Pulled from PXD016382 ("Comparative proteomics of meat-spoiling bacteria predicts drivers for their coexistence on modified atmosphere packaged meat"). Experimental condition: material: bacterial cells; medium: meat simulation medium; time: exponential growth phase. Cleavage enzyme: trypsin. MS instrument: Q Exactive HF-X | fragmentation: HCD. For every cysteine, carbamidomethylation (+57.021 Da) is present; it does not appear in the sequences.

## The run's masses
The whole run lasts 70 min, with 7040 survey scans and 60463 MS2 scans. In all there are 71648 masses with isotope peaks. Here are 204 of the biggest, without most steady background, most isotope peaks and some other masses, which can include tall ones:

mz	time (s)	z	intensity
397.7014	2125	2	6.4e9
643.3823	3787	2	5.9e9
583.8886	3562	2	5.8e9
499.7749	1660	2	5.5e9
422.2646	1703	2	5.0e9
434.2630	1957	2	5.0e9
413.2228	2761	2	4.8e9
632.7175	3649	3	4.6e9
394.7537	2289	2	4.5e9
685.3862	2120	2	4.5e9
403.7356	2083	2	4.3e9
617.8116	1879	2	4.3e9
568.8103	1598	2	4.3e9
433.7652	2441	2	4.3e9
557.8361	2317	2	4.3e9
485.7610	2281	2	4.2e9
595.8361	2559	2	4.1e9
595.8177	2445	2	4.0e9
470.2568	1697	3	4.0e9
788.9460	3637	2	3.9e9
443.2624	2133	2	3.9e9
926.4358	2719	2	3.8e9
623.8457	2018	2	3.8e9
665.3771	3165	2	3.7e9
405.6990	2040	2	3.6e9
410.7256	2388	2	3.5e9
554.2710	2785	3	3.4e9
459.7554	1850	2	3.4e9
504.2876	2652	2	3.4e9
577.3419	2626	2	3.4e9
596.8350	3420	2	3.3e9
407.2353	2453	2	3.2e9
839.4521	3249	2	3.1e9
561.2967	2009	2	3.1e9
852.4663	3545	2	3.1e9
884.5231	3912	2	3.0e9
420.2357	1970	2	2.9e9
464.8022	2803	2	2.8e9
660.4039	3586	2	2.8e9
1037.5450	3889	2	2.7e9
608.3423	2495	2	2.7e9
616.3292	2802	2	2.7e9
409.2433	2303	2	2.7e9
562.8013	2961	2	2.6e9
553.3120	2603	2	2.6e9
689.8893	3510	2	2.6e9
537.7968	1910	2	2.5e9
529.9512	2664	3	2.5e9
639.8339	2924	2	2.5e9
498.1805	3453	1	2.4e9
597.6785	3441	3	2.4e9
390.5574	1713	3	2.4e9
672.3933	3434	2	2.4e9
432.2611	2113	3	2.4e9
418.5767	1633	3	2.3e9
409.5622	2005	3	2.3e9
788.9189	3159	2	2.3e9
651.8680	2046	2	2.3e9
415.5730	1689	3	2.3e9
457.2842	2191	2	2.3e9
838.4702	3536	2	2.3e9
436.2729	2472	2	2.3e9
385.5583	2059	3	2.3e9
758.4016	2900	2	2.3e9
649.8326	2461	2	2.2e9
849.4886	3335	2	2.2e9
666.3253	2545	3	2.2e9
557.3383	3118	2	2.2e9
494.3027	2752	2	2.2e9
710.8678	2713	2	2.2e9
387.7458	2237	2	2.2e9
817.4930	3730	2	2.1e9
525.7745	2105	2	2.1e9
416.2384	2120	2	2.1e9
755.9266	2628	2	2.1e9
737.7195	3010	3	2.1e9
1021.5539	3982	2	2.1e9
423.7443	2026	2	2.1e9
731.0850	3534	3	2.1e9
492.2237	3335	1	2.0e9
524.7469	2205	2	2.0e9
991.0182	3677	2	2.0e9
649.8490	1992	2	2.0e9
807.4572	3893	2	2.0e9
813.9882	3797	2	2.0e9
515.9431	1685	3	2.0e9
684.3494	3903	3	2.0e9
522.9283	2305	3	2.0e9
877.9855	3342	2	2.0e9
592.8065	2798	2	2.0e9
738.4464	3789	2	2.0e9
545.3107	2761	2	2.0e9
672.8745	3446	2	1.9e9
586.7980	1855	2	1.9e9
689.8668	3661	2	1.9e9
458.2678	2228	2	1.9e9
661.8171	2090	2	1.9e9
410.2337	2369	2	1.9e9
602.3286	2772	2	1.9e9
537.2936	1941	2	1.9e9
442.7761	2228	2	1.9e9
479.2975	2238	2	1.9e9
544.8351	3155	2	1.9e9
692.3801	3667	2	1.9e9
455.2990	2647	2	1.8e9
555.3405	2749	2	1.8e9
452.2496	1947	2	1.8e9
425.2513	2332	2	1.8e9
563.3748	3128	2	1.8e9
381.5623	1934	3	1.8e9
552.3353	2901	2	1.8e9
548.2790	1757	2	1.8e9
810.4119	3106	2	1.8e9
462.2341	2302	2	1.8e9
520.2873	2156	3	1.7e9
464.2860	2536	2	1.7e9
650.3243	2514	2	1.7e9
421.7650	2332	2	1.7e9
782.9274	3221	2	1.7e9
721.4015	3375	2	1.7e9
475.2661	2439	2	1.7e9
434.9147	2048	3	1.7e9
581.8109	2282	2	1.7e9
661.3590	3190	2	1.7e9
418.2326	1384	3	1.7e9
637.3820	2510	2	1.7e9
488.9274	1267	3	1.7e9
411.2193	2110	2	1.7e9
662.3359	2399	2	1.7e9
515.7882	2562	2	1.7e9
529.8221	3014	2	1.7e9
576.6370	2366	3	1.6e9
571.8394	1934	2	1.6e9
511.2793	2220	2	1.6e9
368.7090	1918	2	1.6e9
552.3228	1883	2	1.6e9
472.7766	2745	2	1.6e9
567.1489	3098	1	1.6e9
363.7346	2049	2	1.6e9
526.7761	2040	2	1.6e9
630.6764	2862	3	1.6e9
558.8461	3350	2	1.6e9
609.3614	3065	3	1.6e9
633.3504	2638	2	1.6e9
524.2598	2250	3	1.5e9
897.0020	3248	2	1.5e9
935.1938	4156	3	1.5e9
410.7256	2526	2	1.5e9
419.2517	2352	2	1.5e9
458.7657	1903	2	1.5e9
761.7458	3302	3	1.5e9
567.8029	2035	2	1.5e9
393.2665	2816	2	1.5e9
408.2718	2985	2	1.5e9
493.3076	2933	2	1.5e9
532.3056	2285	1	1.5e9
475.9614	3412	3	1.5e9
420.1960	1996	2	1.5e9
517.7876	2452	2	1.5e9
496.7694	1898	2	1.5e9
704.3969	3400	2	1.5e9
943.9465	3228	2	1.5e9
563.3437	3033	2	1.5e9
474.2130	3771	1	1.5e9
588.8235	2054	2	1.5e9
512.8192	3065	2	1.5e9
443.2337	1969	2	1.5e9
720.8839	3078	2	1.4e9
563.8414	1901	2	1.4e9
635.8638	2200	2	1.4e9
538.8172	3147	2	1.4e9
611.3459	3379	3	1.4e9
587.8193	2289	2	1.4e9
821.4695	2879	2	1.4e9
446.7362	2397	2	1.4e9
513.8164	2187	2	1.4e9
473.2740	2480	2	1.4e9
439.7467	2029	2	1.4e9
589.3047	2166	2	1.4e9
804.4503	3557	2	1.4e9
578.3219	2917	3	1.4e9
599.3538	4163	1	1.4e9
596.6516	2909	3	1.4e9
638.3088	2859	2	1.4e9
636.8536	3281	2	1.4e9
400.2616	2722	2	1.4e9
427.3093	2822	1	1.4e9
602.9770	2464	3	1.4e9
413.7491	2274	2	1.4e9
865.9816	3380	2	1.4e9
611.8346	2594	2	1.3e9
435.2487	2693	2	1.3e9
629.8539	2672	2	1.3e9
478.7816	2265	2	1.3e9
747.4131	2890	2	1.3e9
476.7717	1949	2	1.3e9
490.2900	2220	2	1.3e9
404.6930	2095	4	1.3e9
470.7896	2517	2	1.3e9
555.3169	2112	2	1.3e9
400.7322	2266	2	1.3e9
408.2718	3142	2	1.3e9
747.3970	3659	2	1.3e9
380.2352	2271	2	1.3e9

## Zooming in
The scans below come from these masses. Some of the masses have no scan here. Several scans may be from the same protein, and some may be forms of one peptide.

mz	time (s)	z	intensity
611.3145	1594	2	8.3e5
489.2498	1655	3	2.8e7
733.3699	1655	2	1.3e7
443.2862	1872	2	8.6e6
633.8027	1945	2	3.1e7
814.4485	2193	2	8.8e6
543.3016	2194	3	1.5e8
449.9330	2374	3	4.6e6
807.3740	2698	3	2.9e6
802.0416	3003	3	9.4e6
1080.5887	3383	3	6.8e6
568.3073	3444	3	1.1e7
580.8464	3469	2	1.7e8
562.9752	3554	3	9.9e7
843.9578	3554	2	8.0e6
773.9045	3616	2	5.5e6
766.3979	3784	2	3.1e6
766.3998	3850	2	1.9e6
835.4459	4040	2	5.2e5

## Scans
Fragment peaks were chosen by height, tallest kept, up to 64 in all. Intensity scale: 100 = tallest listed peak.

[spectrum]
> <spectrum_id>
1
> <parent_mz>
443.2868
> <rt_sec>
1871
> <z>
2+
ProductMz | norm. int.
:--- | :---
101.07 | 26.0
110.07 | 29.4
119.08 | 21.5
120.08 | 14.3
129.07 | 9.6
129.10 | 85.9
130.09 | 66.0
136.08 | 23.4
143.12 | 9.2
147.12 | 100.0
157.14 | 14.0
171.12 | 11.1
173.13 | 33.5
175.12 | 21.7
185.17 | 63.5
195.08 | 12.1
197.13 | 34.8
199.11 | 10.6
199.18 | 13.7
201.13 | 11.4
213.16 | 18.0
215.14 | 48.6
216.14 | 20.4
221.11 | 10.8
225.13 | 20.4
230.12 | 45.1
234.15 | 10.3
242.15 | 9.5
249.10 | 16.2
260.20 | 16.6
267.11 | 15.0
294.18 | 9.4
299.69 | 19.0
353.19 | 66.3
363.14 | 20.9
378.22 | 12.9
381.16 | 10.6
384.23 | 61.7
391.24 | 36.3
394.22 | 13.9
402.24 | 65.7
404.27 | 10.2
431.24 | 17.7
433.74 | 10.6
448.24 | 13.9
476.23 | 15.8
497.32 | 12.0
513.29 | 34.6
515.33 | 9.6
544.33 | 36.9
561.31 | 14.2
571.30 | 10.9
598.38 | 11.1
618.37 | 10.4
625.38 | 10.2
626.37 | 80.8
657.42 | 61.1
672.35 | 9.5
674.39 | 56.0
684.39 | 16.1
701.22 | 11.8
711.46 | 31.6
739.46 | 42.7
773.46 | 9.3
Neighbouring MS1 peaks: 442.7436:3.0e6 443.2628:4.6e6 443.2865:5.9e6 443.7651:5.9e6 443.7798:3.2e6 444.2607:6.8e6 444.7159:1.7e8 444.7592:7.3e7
Candidate: GIRGEIIK
Confidence: favoured
Matched peaks: y1-H2O+ (129.10) | y1-NH3+ (130.09) | a2+ (143.12) | y1+ (147.12) | b2+ (171.12) | y2+ (260.20) | b5+ (513.29) | a6+ (598.38) | b6+ (626.37) | a7+ (711.46) | b7+ (739.46)

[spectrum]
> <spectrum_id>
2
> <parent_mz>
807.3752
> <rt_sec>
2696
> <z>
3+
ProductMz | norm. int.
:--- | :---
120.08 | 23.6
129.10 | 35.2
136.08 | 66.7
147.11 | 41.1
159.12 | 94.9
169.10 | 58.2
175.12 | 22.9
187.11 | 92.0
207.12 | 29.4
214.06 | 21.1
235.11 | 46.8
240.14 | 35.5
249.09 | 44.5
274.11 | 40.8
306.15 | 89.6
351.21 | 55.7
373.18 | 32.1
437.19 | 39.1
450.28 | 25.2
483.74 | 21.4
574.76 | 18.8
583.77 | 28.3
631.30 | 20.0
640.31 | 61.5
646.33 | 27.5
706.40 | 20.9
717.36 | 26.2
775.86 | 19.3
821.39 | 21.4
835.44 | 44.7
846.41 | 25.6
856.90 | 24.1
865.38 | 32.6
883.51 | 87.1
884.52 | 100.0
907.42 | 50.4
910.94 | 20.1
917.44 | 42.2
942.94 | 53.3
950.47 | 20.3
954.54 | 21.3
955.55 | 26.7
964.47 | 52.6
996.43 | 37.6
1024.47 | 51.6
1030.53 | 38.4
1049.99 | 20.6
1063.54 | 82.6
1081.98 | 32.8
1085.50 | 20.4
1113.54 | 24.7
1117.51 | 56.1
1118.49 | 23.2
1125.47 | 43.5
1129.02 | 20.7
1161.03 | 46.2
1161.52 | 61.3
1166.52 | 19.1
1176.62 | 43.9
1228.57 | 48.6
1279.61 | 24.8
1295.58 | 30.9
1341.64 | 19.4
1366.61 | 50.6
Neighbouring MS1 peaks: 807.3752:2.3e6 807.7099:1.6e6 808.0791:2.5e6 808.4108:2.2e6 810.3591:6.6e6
Candidate: VSADYATSM(+15.99)HIDYDEANAVGFK
Confidence: secure
Matched peaks: immonium F (120.08) | y1-H2O+ (129.10) | immonium Y (136.08) | y1+ (147.11) | a2+ (159.12) | b2-H2O+ (169.10) | b2+ (187.11) | b3-H2O+ (240.14) | int SAD (274.11) | y3+ (351.21) | b4+ (373.18) | y4+ (450.28) | y7+ (706.40) | y8+ (835.44) | y15++ (856.90) | y16++ (907.42) | y17-CH4SO++ (910.94) | y17++ (942.94) | y9+ (950.47) | y18++ (1024.47) | y19-CH4SO++ (1049.99) | y19++ (1081.98) | y20-CH4SO++ (1085.50) | y10+ (1113.54) | y20++ (1117.51) | y21-CH4SO++ (1129.02) | y21++ (1161.03) | y11+ (1228.57) | y12+ (1341.64)
Apparently also in the isolation window: TM(+15.99)AGLEMTEEMAER (2+, m/z 807.86): y1+ (175.12) | b2+ (249.09) | y8+ (996.43) | y9+ (1125.47) | y11+ (1295.58) | y12+ (1366.61)

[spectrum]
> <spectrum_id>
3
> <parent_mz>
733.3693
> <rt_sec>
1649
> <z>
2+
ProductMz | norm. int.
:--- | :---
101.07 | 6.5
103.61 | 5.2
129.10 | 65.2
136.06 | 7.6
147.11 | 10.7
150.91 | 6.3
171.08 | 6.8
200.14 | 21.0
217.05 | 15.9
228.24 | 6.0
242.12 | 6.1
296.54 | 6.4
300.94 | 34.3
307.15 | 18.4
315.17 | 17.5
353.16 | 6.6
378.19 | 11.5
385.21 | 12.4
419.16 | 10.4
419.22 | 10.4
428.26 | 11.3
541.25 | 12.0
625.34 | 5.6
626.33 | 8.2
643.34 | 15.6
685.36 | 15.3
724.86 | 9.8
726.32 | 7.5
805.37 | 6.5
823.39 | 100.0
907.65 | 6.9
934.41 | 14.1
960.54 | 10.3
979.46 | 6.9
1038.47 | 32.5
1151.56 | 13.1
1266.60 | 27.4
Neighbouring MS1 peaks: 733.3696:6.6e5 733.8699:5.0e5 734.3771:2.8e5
Candidate: AKDLSQPGQYACK
Confidence: secure
Matched peaks: immonium Q (101.07) | y1-H2O+ (129.10) | y1+ (147.11) | b2+ (200.14) | y2+ (307.15) | b3+ (315.17) | y3+ (378.19) | b4+ (428.26) | y4+ (541.25) | b6-H2O+ (625.34) | b6-NH3+ (626.33) | b6+ (643.34) | p-NH3++ (724.86) | y6+ (726.32) | y7+ (823.39) | y8-NH3+ (934.41) | y9+ (1038.47) | y10+ (1151.56) | y11+ (1266.60)

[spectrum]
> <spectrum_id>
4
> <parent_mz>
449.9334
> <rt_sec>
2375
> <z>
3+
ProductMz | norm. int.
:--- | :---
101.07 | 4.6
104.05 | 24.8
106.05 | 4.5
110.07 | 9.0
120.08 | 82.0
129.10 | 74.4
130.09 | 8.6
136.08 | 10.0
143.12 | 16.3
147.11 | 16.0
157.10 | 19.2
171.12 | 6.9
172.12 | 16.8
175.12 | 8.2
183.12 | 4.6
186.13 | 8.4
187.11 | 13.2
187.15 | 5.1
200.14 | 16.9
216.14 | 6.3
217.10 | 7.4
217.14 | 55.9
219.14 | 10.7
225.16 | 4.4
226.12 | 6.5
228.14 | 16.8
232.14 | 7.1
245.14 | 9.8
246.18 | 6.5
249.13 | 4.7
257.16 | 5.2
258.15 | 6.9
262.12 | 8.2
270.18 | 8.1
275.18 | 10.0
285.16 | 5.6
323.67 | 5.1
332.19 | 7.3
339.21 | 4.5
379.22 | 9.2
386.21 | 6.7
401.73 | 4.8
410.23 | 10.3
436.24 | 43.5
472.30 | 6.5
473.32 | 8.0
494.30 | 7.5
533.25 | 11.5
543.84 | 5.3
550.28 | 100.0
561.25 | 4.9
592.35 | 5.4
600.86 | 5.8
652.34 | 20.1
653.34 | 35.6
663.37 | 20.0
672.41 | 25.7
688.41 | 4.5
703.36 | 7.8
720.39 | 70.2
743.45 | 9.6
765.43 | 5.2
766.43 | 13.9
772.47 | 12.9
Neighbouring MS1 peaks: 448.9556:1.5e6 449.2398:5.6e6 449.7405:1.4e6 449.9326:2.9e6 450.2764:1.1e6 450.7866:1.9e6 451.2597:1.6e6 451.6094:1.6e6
Candidate: FNVSKGEIVQVK
Confidence: secure
Matched peaks: immonium Q (101.07) | immonium F (120.08) | y1-H2O+ (129.10) | y1-NH3+ (130.09) | y1+ (147.11) | y2+ (246.18) | b2+ (262.12) | y4+ (473.32) | y9++ (494.30) | y10++ (543.84) | y11-NH3++ (592.35) | y11++ (600.86) | y7+ (772.47)

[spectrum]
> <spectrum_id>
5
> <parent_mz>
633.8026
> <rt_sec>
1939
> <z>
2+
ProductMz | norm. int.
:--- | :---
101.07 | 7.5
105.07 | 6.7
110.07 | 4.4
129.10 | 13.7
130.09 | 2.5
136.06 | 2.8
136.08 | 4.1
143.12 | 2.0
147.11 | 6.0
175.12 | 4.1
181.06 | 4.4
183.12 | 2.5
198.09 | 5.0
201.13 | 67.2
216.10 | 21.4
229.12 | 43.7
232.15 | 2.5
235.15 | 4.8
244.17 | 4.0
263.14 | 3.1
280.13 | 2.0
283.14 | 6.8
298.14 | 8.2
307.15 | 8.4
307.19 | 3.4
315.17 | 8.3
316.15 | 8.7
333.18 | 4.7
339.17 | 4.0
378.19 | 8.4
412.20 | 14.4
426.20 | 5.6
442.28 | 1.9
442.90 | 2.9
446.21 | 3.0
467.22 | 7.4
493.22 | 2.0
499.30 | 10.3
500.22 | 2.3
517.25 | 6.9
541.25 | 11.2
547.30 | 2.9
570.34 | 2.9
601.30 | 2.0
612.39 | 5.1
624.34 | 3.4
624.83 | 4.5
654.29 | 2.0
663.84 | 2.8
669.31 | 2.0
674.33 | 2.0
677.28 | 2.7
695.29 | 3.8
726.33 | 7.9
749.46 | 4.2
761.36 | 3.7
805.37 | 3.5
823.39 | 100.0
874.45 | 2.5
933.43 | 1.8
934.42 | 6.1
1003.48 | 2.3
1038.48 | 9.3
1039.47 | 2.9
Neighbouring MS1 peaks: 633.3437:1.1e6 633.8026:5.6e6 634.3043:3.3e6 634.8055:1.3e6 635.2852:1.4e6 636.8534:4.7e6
Relative to scan 3, this peptide measures about 199.13 Da lighter. The peaks in common include that scan's y1+, y2+, y3+, y4+, y6+, y7+ and y9+. Shifted by that mass: that scan's b4+ to 229.12 (b2+ here).
Candidate: DLSQPGQYACK
Confidence: secure
Matched peaks: immonium Q (101.07) | y1-H2O+ (129.10) | y1-NH3+ (130.09) | immonium Y (136.08) | y1+ (147.11) | int SQ-H2O (198.09) | a2+ (201.13) | int SQ (216.10) | b2+ (229.12) | int QPG (283.14) | b3-H2O+ (298.14) | y2+ (307.15) | b3+ (316.15) | y3+ (378.19) | y7++ (412.20) | b4-H2O+ (426.20) | int PGQY (446.21) | int PGQYA (517.25) | y4+ (541.25) | y5+ (669.31) | int PGQYAC (677.28) | y6+ (726.33) | y7+ (823.39) | y8-NH3+ (934.42) | y9+ (1038.48)

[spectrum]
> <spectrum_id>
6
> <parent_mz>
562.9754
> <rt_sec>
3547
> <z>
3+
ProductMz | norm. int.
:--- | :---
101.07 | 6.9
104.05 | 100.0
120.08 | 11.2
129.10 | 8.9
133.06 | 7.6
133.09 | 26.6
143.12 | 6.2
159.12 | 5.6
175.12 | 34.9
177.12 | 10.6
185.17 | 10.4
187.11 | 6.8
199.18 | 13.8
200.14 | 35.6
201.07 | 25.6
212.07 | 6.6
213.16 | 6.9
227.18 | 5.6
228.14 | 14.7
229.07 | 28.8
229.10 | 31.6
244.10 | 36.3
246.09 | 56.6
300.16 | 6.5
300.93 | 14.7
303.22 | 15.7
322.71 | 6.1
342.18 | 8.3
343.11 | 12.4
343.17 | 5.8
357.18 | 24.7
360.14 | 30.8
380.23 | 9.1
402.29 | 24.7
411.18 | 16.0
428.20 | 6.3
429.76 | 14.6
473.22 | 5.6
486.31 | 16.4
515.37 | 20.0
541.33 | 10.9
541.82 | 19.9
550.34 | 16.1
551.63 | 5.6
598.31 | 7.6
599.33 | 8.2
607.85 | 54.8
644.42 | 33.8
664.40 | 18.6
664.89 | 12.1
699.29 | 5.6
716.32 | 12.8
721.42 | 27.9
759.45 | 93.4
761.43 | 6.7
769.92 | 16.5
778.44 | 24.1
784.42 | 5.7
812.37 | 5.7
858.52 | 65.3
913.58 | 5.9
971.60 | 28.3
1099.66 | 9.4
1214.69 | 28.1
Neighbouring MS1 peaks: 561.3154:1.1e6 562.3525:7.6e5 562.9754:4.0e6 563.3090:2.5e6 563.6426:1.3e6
Candidate: MNNIDQLVDEIVKR
Confidence: secure
Matched peaks: immonium Q (101.07) | immonium M (104.05) | y1+ (175.12) | int LV-CO (185.17) | int NI-CO (200.14) | int LV (213.16) | int NI (228.14) | b2-NH3+ (229.07) | int NN (229.10) | int DQ (244.10) | b2+ (246.09) | y2+ (303.22) | y5++ (322.71) | int NNI (342.18) | b3-NH3+ (343.11) | int NID (343.17) | int IDQ (357.18) | b3+ (360.14) | y6++ (380.23) | y3+ (402.29) | y7++ (429.76) | b4+ (473.22) | y8++ (486.31) | y4+ (515.37) | y9-H2O++ (541.33) | y9-NH3++ (541.82) | y9++ (550.34) | y10-NH3++ (599.33) | y10++ (607.85) | y5+ (644.42) | y11++ (664.40) | b6-NH3+ (699.29) | b6+ (716.32) | y12++ (721.42) | y6+ (759.45) | y13-NH3++ (769.92) | y13++ (778.44) | b7-NH3+ (812.37) | y7+ (858.52) | y8+ (971.60) | y9+ (1099.66) | y10+ (1214.69)

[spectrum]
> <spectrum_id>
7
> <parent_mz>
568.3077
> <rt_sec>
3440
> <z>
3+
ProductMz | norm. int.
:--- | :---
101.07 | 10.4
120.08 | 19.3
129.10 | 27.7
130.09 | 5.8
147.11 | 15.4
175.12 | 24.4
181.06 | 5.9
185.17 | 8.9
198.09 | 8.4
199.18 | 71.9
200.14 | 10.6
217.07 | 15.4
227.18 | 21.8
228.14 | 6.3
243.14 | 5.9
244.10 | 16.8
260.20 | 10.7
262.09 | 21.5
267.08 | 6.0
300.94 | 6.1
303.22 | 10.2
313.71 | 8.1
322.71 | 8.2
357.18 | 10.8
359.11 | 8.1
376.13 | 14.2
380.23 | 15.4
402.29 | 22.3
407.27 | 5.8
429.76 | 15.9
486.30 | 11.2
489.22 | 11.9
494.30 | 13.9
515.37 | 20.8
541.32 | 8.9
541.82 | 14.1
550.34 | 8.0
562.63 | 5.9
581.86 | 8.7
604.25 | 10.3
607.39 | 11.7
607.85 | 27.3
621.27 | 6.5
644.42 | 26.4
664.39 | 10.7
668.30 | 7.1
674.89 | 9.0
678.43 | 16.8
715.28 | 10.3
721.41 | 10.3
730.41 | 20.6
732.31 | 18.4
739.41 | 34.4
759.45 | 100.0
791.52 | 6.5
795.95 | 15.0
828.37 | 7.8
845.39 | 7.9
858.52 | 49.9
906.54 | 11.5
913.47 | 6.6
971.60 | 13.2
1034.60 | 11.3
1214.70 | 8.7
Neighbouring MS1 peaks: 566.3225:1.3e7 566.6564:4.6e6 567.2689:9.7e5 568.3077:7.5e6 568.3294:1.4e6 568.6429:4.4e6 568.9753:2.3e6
Compared with scan 6, the neutral mass is about 16.00 Da heavier. Recurring here: scan 6's y7++, y8+, y8++, y9++, y10+, y10++, y11++ and y12++. Moved by the same mass: that scan's b2+ to 262.09, b3+ to 376.13, b4+ to 489.22, b6+ to 732.31.
Candidate: M(+15.99)NNIDQLVDEIVKR
Confidence: secure
Matched peaks: immonium Q (101.07) | y1+ (175.12) | b2-CH4SO+ (198.09) | int NI-CO (200.14) | int NI (228.14) | int EI (243.14) | int DQ (244.10) | b2+ (262.09) | y2+ (303.22) | y5-H2O++ (313.71) | y5++ (322.71) | int IDQ (357.18) | b3-NH3+ (359.11) | b3+ (376.13) | y6++ (380.23) | y3+ (402.29) | y7++ (429.76) | y8++ (486.30) | b4+ (489.22) | y4+ (515.37) | y9-NH3++ (541.82) | y9++ (550.34) | p-NH3+++ (562.63) | b5+ (604.25) | y10++ (607.85) | y5+ (644.42) | y11++ (664.39) | b6-CH4SO+ (668.30) | b6-NH3+ (715.28) | y12++ (721.41) | b6+ (732.31) | y6+ (759.45) | b7-NH3+ (828.37) | b7+ (845.39) | y7+ (858.52) | y8+ (971.60) | y10+ (1214.70)

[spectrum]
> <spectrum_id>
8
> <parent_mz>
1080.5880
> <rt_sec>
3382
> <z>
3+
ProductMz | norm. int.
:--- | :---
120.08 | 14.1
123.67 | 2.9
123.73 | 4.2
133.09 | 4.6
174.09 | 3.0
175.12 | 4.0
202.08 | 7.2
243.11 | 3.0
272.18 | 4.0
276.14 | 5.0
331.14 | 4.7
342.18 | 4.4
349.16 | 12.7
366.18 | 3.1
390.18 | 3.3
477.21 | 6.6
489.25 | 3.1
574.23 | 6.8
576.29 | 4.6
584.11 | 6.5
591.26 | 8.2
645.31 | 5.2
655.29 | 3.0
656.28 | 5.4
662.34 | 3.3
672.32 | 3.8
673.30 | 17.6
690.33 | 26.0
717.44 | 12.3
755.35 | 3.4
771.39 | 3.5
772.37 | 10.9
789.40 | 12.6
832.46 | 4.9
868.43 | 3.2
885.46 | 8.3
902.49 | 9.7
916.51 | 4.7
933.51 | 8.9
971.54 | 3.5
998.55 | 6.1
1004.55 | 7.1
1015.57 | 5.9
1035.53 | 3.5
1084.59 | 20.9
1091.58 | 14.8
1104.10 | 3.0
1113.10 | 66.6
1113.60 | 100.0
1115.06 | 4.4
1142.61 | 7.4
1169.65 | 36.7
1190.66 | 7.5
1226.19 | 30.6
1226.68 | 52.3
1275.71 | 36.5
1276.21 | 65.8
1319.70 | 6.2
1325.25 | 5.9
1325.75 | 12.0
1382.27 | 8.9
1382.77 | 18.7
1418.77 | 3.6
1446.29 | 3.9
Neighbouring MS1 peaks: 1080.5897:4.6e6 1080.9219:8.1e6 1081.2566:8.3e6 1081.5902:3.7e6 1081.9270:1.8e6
Candidate: NSFQNVVILGPERPAAQVEVSATDATSLGLR
Confidence: secure
Matched peaks: immonium F (120.08) | a2+ (174.09) | y1+ (175.12) | b2+ (202.08) | int QN (243.11) | int FQ (276.14) | b3-H2O+ (331.14) | int QNV (342.18) | b3+ (349.16) | int FQN (390.18) | b4+ (477.21) | int FQNV (489.25) | b5-NH3+ (574.23) | b5+ (591.26) | a6+ (662.34) | b6-H2O+ (672.32) | b6-NH3+ (673.30) | b6+ (690.33) | y7+ (717.44) | b7-H2O+ (771.39) | b7-NH3+ (772.37) | b7+ (789.40) | y8+ (832.46) | b8-NH3+ (885.46) | b8+ (902.49) | y9+ (933.51) | y19++ (971.54) | b9-NH3+ (998.55) | y10+ (1004.55) | b9+ (1015.57) | y21++ (1084.59) | y11+ (1091.58) | y22-H2O++ (1104.10) | y22++ (1113.10) | y22++ iso1 (1113.60) | b11+ (1169.65) | y12+ (1190.66) | y24++ (1226.19) | y25++ (1275.71) | y25++ iso1 (1276.21) | y13+ (1319.70) | y26++ (1325.25) | y26++ iso1 (1325.75) | y27++ (1382.27) | y27++ iso1 (1382.77) | y14+ (1418.77) | y28++ (1446.29)

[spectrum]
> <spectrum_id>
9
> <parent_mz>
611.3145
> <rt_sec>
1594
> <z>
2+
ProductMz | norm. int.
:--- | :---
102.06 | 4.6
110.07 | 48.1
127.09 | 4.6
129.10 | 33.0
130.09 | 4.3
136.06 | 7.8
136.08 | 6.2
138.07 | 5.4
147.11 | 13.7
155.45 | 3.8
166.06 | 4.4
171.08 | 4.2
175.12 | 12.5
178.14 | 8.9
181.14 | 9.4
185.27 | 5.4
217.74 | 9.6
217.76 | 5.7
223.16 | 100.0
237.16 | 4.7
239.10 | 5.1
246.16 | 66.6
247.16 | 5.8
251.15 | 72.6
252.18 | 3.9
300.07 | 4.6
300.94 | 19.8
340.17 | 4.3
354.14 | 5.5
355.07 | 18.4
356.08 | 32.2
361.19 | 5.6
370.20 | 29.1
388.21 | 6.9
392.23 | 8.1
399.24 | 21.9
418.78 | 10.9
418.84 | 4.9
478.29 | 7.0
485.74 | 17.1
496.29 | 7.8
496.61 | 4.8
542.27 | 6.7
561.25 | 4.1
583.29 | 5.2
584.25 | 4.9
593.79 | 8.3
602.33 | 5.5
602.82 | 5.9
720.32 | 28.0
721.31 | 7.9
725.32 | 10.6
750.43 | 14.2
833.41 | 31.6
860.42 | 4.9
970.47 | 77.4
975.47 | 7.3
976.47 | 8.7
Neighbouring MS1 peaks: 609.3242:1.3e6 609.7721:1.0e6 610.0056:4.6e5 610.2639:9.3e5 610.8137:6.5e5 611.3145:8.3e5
Candidate: HIHITEEDAR via the M+1 peak
Confidence: secure
Matched peaks: immonium E (102.06) | immonium H (110.07) | y1+ (175.12) | a2+ (223.16) | y2+ (246.16) | b2+ (251.15) | y3+ (361.19) | b3-H2O+ (370.20) | b3+ (388.21) | y8++ (485.74) | y9++ (542.27) | y6+ (720.32) | y7+ (833.41) | b7+ (860.42) | y8+ (970.47) | b8+ (975.47)

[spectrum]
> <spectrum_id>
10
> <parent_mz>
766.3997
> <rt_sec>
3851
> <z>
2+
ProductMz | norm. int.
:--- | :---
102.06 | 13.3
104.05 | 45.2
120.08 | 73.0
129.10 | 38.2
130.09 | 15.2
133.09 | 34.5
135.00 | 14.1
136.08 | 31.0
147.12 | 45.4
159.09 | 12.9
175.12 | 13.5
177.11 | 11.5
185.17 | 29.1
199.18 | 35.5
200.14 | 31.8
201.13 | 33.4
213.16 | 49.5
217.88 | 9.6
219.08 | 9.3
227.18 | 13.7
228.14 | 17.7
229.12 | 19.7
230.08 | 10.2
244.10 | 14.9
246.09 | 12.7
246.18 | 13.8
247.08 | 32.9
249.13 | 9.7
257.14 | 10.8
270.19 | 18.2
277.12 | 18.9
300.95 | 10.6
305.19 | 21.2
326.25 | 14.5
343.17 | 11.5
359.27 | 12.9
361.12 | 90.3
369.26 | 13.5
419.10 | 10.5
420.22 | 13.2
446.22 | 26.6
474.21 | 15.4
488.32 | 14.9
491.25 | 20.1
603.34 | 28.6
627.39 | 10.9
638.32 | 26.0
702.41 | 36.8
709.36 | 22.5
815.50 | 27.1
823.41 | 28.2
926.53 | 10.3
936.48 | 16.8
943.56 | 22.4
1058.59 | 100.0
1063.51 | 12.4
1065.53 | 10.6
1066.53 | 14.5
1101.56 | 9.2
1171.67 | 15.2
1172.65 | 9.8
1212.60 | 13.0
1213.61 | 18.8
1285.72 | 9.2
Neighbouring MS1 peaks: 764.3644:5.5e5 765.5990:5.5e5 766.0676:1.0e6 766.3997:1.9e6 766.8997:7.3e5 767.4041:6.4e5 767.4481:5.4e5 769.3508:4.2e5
Candidate: MN(+0.98)NIDQLVDEIVK
Confidence: probable
Matched peaks: immonium E (102.06) | immonium M (104.05) | y1-H2O+ (129.10) | y1-NH3+ (130.09) | y1+ (147.12) | a2+ (219.08) | y2+ (246.18) | b2+ (247.08) | int N(+0.98)NI (343.17) | y3+ (359.27) | b3+ (361.12) | a4+ (446.22) | b4+ (474.21) | y4+ (488.32) | y5+ (603.34) | y6+ (702.41) | y7+ (815.50) | y8-NH3+ (926.53) | y8+ (943.56) | y9+ (1058.59) | y10+ (1171.67) | y11+ (1285.72)

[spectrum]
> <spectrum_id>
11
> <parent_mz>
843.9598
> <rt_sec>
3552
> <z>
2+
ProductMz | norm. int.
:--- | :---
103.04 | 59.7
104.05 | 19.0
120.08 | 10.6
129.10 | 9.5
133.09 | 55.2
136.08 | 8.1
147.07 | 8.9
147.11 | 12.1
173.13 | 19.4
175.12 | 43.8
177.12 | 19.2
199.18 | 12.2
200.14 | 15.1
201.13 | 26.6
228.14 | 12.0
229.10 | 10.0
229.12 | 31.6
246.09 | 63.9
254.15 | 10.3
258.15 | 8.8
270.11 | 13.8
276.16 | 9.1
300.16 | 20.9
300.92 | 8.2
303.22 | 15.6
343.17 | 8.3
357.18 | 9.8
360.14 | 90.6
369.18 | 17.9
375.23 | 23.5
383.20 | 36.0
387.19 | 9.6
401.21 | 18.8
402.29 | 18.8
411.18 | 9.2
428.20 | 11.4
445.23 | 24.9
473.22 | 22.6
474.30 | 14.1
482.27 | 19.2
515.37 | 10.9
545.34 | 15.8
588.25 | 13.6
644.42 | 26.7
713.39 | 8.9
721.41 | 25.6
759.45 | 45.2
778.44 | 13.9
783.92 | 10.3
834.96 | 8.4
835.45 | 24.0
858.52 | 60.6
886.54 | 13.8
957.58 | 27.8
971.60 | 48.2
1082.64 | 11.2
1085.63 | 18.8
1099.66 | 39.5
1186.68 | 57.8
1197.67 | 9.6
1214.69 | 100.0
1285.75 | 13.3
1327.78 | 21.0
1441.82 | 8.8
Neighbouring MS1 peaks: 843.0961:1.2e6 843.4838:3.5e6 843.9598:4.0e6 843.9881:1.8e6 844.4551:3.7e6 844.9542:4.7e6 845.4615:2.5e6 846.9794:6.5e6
Same neutral mass as scan 6, at another charge and at about the same time. Recurring here: scan 6's y5+, y6+, y7+, y8+, y9+, y10+, y12++ and y13++.
Candidate: MNNIDQLVDEIVKR
Confidence: secure
Matched peaks: immonium M (104.05) | y1+ (175.12) | int NI-CO (200.14) | int ID-CO (201.13) | int NI (228.14) | int NN (229.10) | int ID (229.12) | b2+ (246.09) | y2+ (303.22) | int NID (343.17) | int IDQ (357.18) | b3+ (360.14) | y3+ (402.29) | a4+ (445.23) | b4+ (473.22) | y4+ (515.37) | b5+ (588.25) | y5+ (644.42) | y12++ (721.41) | y6+ (759.45) | y13++ (778.44) | p-NH3++ (835.45) | y7+ (858.52) | y8+ (971.60) | y9-NH3+ (1082.64) | y9+ (1099.66) | y10-NH3+ (1197.67) | y10+ (1214.69) | y11+ (1327.78) | y12+ (1441.82)

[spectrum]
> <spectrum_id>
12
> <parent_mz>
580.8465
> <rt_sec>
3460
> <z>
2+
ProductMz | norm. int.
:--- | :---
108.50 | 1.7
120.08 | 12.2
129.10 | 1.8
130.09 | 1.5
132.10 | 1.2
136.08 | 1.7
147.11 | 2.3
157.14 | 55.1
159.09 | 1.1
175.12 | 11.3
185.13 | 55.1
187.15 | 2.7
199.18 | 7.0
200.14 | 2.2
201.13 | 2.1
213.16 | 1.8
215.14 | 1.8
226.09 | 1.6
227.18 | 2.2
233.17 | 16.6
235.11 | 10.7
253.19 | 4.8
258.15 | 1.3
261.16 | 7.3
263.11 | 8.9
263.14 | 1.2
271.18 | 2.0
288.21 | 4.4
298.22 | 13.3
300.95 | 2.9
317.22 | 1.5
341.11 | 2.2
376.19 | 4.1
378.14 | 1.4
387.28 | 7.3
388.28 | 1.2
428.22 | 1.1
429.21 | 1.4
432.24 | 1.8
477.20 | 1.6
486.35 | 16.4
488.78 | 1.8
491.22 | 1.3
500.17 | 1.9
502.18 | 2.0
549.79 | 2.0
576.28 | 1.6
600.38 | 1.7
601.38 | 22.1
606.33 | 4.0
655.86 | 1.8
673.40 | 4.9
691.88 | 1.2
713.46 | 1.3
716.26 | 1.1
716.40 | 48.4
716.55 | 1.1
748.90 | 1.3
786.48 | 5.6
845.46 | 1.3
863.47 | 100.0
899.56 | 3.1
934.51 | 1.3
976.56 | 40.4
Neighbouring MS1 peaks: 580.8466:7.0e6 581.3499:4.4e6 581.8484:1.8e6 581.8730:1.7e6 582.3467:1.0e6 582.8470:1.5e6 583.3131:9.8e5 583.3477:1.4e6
Candidate: ALIFDDVVIR
Confidence: secure
Matched peaks: immonium F (120.08) | a2+ (157.14) | y1+ (175.12) | b2+ (185.13) | int LI-CO (199.18) | int VI (213.16) | int LI (227.18) | int IF-CO (233.17) | int FD-CO (235.11) | int IF (261.16) | int FD (263.11) | y2-NH3+ (271.18) | y2+ (288.21) | b3+ (298.22) | int IFD (376.19) | int FDD (378.14) | y3+ (387.28) | int DDVV (429.21) | y7++ (432.24) | int FDDV (477.20) | y4+ (486.35) | y8++ (488.78) | int IFDD (491.22) | y5+ (601.38) | y6+ (716.40) | y7-H2O+ (845.46) | y7+ (863.47) | y8+ (976.56)

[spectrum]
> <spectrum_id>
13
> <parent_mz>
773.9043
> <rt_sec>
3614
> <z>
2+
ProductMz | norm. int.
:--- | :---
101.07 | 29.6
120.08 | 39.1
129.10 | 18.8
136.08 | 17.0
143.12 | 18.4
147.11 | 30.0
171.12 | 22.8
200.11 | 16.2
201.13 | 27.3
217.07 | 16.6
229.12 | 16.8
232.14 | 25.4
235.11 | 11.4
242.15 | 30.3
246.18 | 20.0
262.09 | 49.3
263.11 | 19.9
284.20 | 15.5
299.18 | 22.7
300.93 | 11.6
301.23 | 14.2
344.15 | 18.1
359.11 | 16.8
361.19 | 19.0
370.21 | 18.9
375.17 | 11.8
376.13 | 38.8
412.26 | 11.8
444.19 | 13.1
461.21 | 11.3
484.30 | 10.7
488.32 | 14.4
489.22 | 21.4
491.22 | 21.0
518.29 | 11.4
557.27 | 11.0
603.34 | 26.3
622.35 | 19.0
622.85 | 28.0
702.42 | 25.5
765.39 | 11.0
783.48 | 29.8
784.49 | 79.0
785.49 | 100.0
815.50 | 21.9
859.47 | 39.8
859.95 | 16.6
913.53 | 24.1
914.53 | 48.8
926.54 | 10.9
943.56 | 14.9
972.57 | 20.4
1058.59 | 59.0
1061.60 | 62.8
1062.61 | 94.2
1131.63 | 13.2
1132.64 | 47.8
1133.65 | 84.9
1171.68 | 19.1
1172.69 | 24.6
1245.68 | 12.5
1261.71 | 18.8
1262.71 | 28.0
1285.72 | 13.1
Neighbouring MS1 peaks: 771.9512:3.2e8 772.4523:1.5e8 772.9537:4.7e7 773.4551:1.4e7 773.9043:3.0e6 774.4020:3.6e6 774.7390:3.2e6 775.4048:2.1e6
Relative to scan 7, this peptide measures about 156.11 Da lighter. Recurring here: scan 7's b2+, b3+ and b4+. Shifted by that mass: that scan's y2+ to 147.11 (y1+ here), y3+ to 246.18 (y2+ here), y5+ to 488.32 (y4+ here), y6+ to 603.34 (y5+ here), y7+ to 702.42 (y6+ here).
Candidate: M(+15.99)NNIDQLVDEIVK
Confidence: secure
Matched peaks: immonium Q (101.07) | y1-H2O+ (129.10) | y1+ (147.11) | y2+ (246.18) | b2+ (262.09) | int VDE (344.15) | b3-NH3+ (359.11) | b3+ (376.13) | y4+ (488.32) | b4+ (489.22) | y5+ (603.34) | y6+ (702.42) | p-NH3++ (765.39) | y7+ (815.50) | y8-NH3+ (926.54) | y8+ (943.56) | y9+ (1058.59) | y10+ (1171.68) | y11+ (1285.72)
Apparently also in the isolation window: NPYSIILLDEIEK (2+, m/z 773.93): b3+ (375.17) | y4+ (518.29) | y8+ (972.57) | y10+ (1172.69)

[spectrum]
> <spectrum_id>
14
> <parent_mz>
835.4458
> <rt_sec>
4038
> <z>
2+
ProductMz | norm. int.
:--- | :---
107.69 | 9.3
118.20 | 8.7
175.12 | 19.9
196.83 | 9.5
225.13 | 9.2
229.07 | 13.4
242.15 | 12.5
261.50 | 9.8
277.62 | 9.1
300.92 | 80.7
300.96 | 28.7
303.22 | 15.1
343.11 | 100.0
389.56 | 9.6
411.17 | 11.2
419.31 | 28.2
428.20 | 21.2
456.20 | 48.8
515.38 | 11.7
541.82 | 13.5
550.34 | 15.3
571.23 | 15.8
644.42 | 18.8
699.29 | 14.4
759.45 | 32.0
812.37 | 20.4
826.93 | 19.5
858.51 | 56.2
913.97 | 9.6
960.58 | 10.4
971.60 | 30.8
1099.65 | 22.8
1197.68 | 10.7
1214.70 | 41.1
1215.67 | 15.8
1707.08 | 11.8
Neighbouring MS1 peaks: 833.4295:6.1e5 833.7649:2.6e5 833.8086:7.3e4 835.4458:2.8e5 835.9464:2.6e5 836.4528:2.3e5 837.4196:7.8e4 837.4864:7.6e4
Compared with scan 6, the neutral mass is about 17.03 Da lighter. Shared peaks include scan 6's y4+, y5+, y6+, y7+, y8+, y9+, y9++ and y10+. Shifted by that mass: that scan's b2+ to 229.07, b3+ to 343.11, b4+ to 456.20, b6+ to 699.29.
Candidate: MN(-17.03)NIDQLVDEIVKR
Confidence: favoured
Runners-up: MNN(-17.03)IDQLVDEIVKR [outside chance]
Matched peaks (top candidate): y1+ (175.12) | b2+ (229.07) | int QL (242.15) | y2+ (303.22) | b3+ (343.11) | a4+ (428.20) | b4+ (456.20) | y4+ (515.38) | y9-NH3++ (541.82) | y9++ (550.34) | b5+ (571.23) | y5+ (644.42) | b6+ (699.29) | y6+ (759.45) | b7+ (812.37) | p-NH3++ (826.93) | y7+ (858.51) | y8+ (971.60) | y9+ (1099.65) | y10-NH3+ (1197.68) | y10+ (1214.70)

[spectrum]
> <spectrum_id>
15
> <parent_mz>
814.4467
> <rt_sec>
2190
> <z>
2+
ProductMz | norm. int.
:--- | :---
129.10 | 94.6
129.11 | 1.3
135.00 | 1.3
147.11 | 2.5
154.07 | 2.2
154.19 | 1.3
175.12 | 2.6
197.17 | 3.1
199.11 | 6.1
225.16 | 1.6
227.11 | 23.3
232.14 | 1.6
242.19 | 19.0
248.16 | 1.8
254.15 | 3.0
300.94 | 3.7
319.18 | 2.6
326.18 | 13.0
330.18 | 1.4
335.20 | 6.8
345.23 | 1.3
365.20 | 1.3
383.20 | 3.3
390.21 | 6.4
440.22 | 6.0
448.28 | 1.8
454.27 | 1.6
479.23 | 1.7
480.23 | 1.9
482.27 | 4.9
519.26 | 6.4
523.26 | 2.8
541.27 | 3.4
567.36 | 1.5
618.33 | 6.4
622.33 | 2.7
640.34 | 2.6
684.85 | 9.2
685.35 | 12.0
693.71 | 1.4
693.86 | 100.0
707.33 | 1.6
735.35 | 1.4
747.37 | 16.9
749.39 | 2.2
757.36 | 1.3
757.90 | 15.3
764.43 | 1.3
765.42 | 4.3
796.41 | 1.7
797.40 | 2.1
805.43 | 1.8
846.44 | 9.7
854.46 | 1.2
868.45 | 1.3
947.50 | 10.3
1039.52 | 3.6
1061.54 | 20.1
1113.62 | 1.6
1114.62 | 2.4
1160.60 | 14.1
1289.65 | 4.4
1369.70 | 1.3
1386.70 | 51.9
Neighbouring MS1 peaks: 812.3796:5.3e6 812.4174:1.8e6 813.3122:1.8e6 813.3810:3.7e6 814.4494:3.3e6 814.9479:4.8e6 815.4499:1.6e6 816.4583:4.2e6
Candidate: IKPEVNTVEVEASGR
Confidence: secure
Matched peaks: y1+ (175.12) | int PE-CO (199.11) | b2-NH3+ (225.16) | int PE (227.11) | y2+ (232.14) | b2+ (242.19) | y3+ (319.18) | int PEV (326.18) | y4+ (390.21) | int PEVN (440.22) | int KPEV (454.27) | y5+ (519.26) | int PEVNT (541.27) | b5+ (567.36) | y6+ (618.33) | int PEVNTV (640.34) | y13-H2O++ (684.85) | y13-NH3++ (685.35) | y13++ (693.86) | y7+ (747.37) | y14-NH3++ (749.39) | y14++ (757.90) | b7-NH3+ (765.42) | y8+ (846.44) | y9+ (947.50) | y10+ (1061.54) | y11+ (1160.60) | y12+ (1289.65) | y13+ (1386.70)

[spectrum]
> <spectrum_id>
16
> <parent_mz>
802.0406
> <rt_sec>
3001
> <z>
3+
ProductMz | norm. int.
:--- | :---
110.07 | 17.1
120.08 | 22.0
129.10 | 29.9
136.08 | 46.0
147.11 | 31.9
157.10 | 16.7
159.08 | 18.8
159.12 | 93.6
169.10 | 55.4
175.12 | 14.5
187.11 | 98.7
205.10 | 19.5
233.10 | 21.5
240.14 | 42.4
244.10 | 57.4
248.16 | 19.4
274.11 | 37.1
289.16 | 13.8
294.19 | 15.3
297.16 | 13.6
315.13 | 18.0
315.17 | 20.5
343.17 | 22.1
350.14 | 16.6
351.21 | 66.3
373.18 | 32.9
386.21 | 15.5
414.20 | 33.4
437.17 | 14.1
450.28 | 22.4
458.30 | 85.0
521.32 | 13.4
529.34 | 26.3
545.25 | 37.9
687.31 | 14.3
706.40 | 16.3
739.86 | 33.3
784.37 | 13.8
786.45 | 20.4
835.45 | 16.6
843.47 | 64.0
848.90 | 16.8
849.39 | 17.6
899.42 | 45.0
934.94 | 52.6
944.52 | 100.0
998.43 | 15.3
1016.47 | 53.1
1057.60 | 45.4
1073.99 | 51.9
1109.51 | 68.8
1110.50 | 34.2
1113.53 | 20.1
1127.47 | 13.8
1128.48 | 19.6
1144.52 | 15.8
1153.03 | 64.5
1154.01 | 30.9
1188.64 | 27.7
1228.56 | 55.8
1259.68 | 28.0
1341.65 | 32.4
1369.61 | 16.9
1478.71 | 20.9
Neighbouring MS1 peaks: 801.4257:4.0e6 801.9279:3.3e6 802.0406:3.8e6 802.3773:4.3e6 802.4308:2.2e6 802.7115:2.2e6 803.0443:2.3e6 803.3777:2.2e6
Compared with scan 2, the neutral mass is about 16.00 Da lighter. Shared peaks include scan 2's y1+, y3+, y4+, y7+, y8+, y10+, y11+ and y12+. Moved by the same mass, divided by the ion's charge: that scan's y15++ to 848.90, y16++ to 899.42, y17++ to 934.94, y18++ to 1016.47, y19++ to 1073.99.
Candidate: VSADYATSMHIDYDEANAVGFK
Confidence: secure
Matched peaks: immonium H (110.07) | immonium F (120.08) | y1-H2O+ (129.10) | immonium Y (136.08) | y1+ (147.11) | int VG (157.10) | int SA (159.08) | a2+ (159.12) | b2-H2O+ (169.10) | b2+ (187.11) | b3-H2O+ (240.14) | int SAD (274.11) | y2+ (294.19) | int EAN (315.13) | int ADY (350.14) | y3+ (351.21) | b4+ (373.18) | int SADY (437.17) | y4+ (450.28) | y5+ (521.32) | y7+ (706.40) | y13++ (739.86) | y8+ (835.45) | y15++ (848.90) | y16++ (899.42) | y17++ (934.94) | y18++ (1016.47) | y19++ (1073.99) | y20++ (1109.51) | y10+ (1113.53) | y21-NH3++ (1144.52) | y21++ (1153.03) | y11+ (1228.56) | y12+ (1341.65) | y13+ (1478.71)
Apparently also in the isolation window: GDAVAMITGGAEAPITK (2+, m/z 801.42): b3+ (244.10) | y2+ (248.16) | b4+ (343.17) | b5+ (414.20) | y4+ (458.30) | y5+ (529.34) | b6+ (545.25) | y8+ (786.45) | y9+ (843.47) | y10+ (944.52) | y11+ (1057.60) | y12+ (1188.64) | y13+ (1259.68)

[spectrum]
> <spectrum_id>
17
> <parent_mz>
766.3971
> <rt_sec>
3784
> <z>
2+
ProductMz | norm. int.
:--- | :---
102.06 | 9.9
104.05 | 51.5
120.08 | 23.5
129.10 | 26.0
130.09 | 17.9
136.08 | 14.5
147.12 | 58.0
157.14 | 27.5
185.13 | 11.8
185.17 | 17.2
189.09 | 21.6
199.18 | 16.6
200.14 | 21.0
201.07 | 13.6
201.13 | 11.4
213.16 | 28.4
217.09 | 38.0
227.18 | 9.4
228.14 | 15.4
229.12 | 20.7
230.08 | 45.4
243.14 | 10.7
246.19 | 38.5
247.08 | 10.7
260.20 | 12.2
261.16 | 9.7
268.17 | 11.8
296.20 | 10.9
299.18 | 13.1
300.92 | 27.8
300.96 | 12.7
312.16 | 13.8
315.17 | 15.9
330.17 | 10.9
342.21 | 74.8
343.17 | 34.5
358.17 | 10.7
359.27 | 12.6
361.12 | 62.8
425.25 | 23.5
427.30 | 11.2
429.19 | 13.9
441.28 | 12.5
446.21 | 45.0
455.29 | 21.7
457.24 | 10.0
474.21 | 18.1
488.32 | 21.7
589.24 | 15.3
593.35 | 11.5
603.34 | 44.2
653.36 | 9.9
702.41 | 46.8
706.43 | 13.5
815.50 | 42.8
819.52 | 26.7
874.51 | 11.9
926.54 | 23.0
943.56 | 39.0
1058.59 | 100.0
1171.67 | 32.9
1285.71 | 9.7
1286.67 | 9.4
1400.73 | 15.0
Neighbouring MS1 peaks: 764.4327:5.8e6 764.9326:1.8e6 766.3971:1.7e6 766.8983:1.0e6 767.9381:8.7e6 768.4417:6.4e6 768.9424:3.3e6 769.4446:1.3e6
Same precursor as scan 10. Shared peaks include that scan's y4+, y5+, y6+, y7+, y8+, y9+, y10+ and y11+.
Candidate: MN(+0.98)NIDQLVDEIVK
Confidence: secure
Matched peaks: immonium E (102.06) | immonium M (104.05) | y1-H2O+ (129.10) | y1-NH3+ (130.09) | y1+ (147.12) | int LV-CO (185.17) | int NI-CO (200.14) | int ID-CO (201.13) | int LV (213.16) | int NI (228.14) | int ID (229.12) | int N(+0.98)N (230.08) | int EI (243.14) | y2+ (246.19) | b2+ (247.08) | int EIV (342.21) | int N(+0.98)NI (343.17) | int DEI (358.17) | y3+ (359.27) | b3+ (361.12) | a4+ (446.21) | b4+ (474.21) | y4+ (488.32) | b5+ (589.24) | y5+ (603.34) | y6+ (702.41) | y7+ (815.50) | y8-NH3+ (926.54) | y8+ (943.56) | y9+ (1058.59) | y10+ (1171.67) | y11+ (1285.71) | y12+ (1400.73)

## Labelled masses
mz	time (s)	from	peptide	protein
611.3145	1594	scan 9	HIHITEEDAR via the M+1 peak	Phosphate propanoyltransferase (A0A1D2KHY3)
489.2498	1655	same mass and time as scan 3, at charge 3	AKDLSQPGQYACK	Phosphate propanoyltransferase (A0A1D2KHY3)
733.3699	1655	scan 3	AKDLSQPGQYACK	Phosphate propanoyltransferase (A0A1D2KHY3)
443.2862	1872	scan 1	GIRGEIIK (uncertain)	Phosphate propanoyltransferase (A0A1D2KHY3), if the peptide is right
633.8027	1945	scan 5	DLSQPGQYACK	Phosphate propanoyltransferase (A0A1D2KHY3)
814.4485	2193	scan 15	IKPEVNTVEVEASGR	Phosphate propanoyltransferase (A0A1D2KHY3)
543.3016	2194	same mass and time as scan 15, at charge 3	IKPEVNTVEVEASGR	Phosphate propanoyltransferase (A0A1D2KHY3)
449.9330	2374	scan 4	FNVSKGEIVQVK	Phosphate propanoyltransferase (A0A1D2KHY3)
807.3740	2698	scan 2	VSADYATSM(+15.99)HIDYDEANAVGFK	Phosphate propanoyltransferase (A0A1D2KHY3)
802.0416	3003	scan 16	VSADYATSMHIDYDEANAVGFK	Phosphate propanoyltransferase (A0A1D2KHY3)
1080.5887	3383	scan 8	NSFQNVVILGPERPAAQVEVSATDATSLGLR	Phosphate propanoyltransferase (A0A1D2KHY3)
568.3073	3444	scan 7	M(+15.99)NNIDQLVDEIVKR	Phosphate propanoyltransferase (A0A1D2KHY3)
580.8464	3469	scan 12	ALIFDDVVIR	Phosphate propanoyltransferase (A0A1D2KHY3)
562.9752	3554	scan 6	MNNIDQLVDEIVKR	Phosphate propanoyltransferase (A0A1D2KHY3)
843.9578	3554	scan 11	MNNIDQLVDEIVKR	Phosphate propanoyltransferase (A0A1D2KHY3)
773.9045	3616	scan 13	M(+15.99)NNIDQLVDEIVK	Phosphate propanoyltransferase (A0A1D2KHY3)
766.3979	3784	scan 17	MN(+0.98)NIDQLVDEIVK	Phosphate propanoyltransferase (A0A1D2KHY3)
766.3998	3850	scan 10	MN(+0.98)NIDQLVDEIVK	Phosphate propanoyltransferase (A0A1D2KHY3)
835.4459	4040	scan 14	MN(-17.03)NIDQLVDEIVKR (uncertain)	Phosphate propanoyltransferase (A0A1D2KHY3), if the peptide is right

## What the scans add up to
- Scans 2, 3, 4, 5, 6, 7, 8, 9, 10, 11, 12, 13, 15, 16 and 17: 10 peptides of Phosphate propanoyltransferase (BTBSAS_20037, A0A1D2KHY3). These scans cover residues 1-29, 51-63, 73-103, 139-148, 150-161 and 167-198 of its 211 residues. Scans 1 and 14 may belong here too.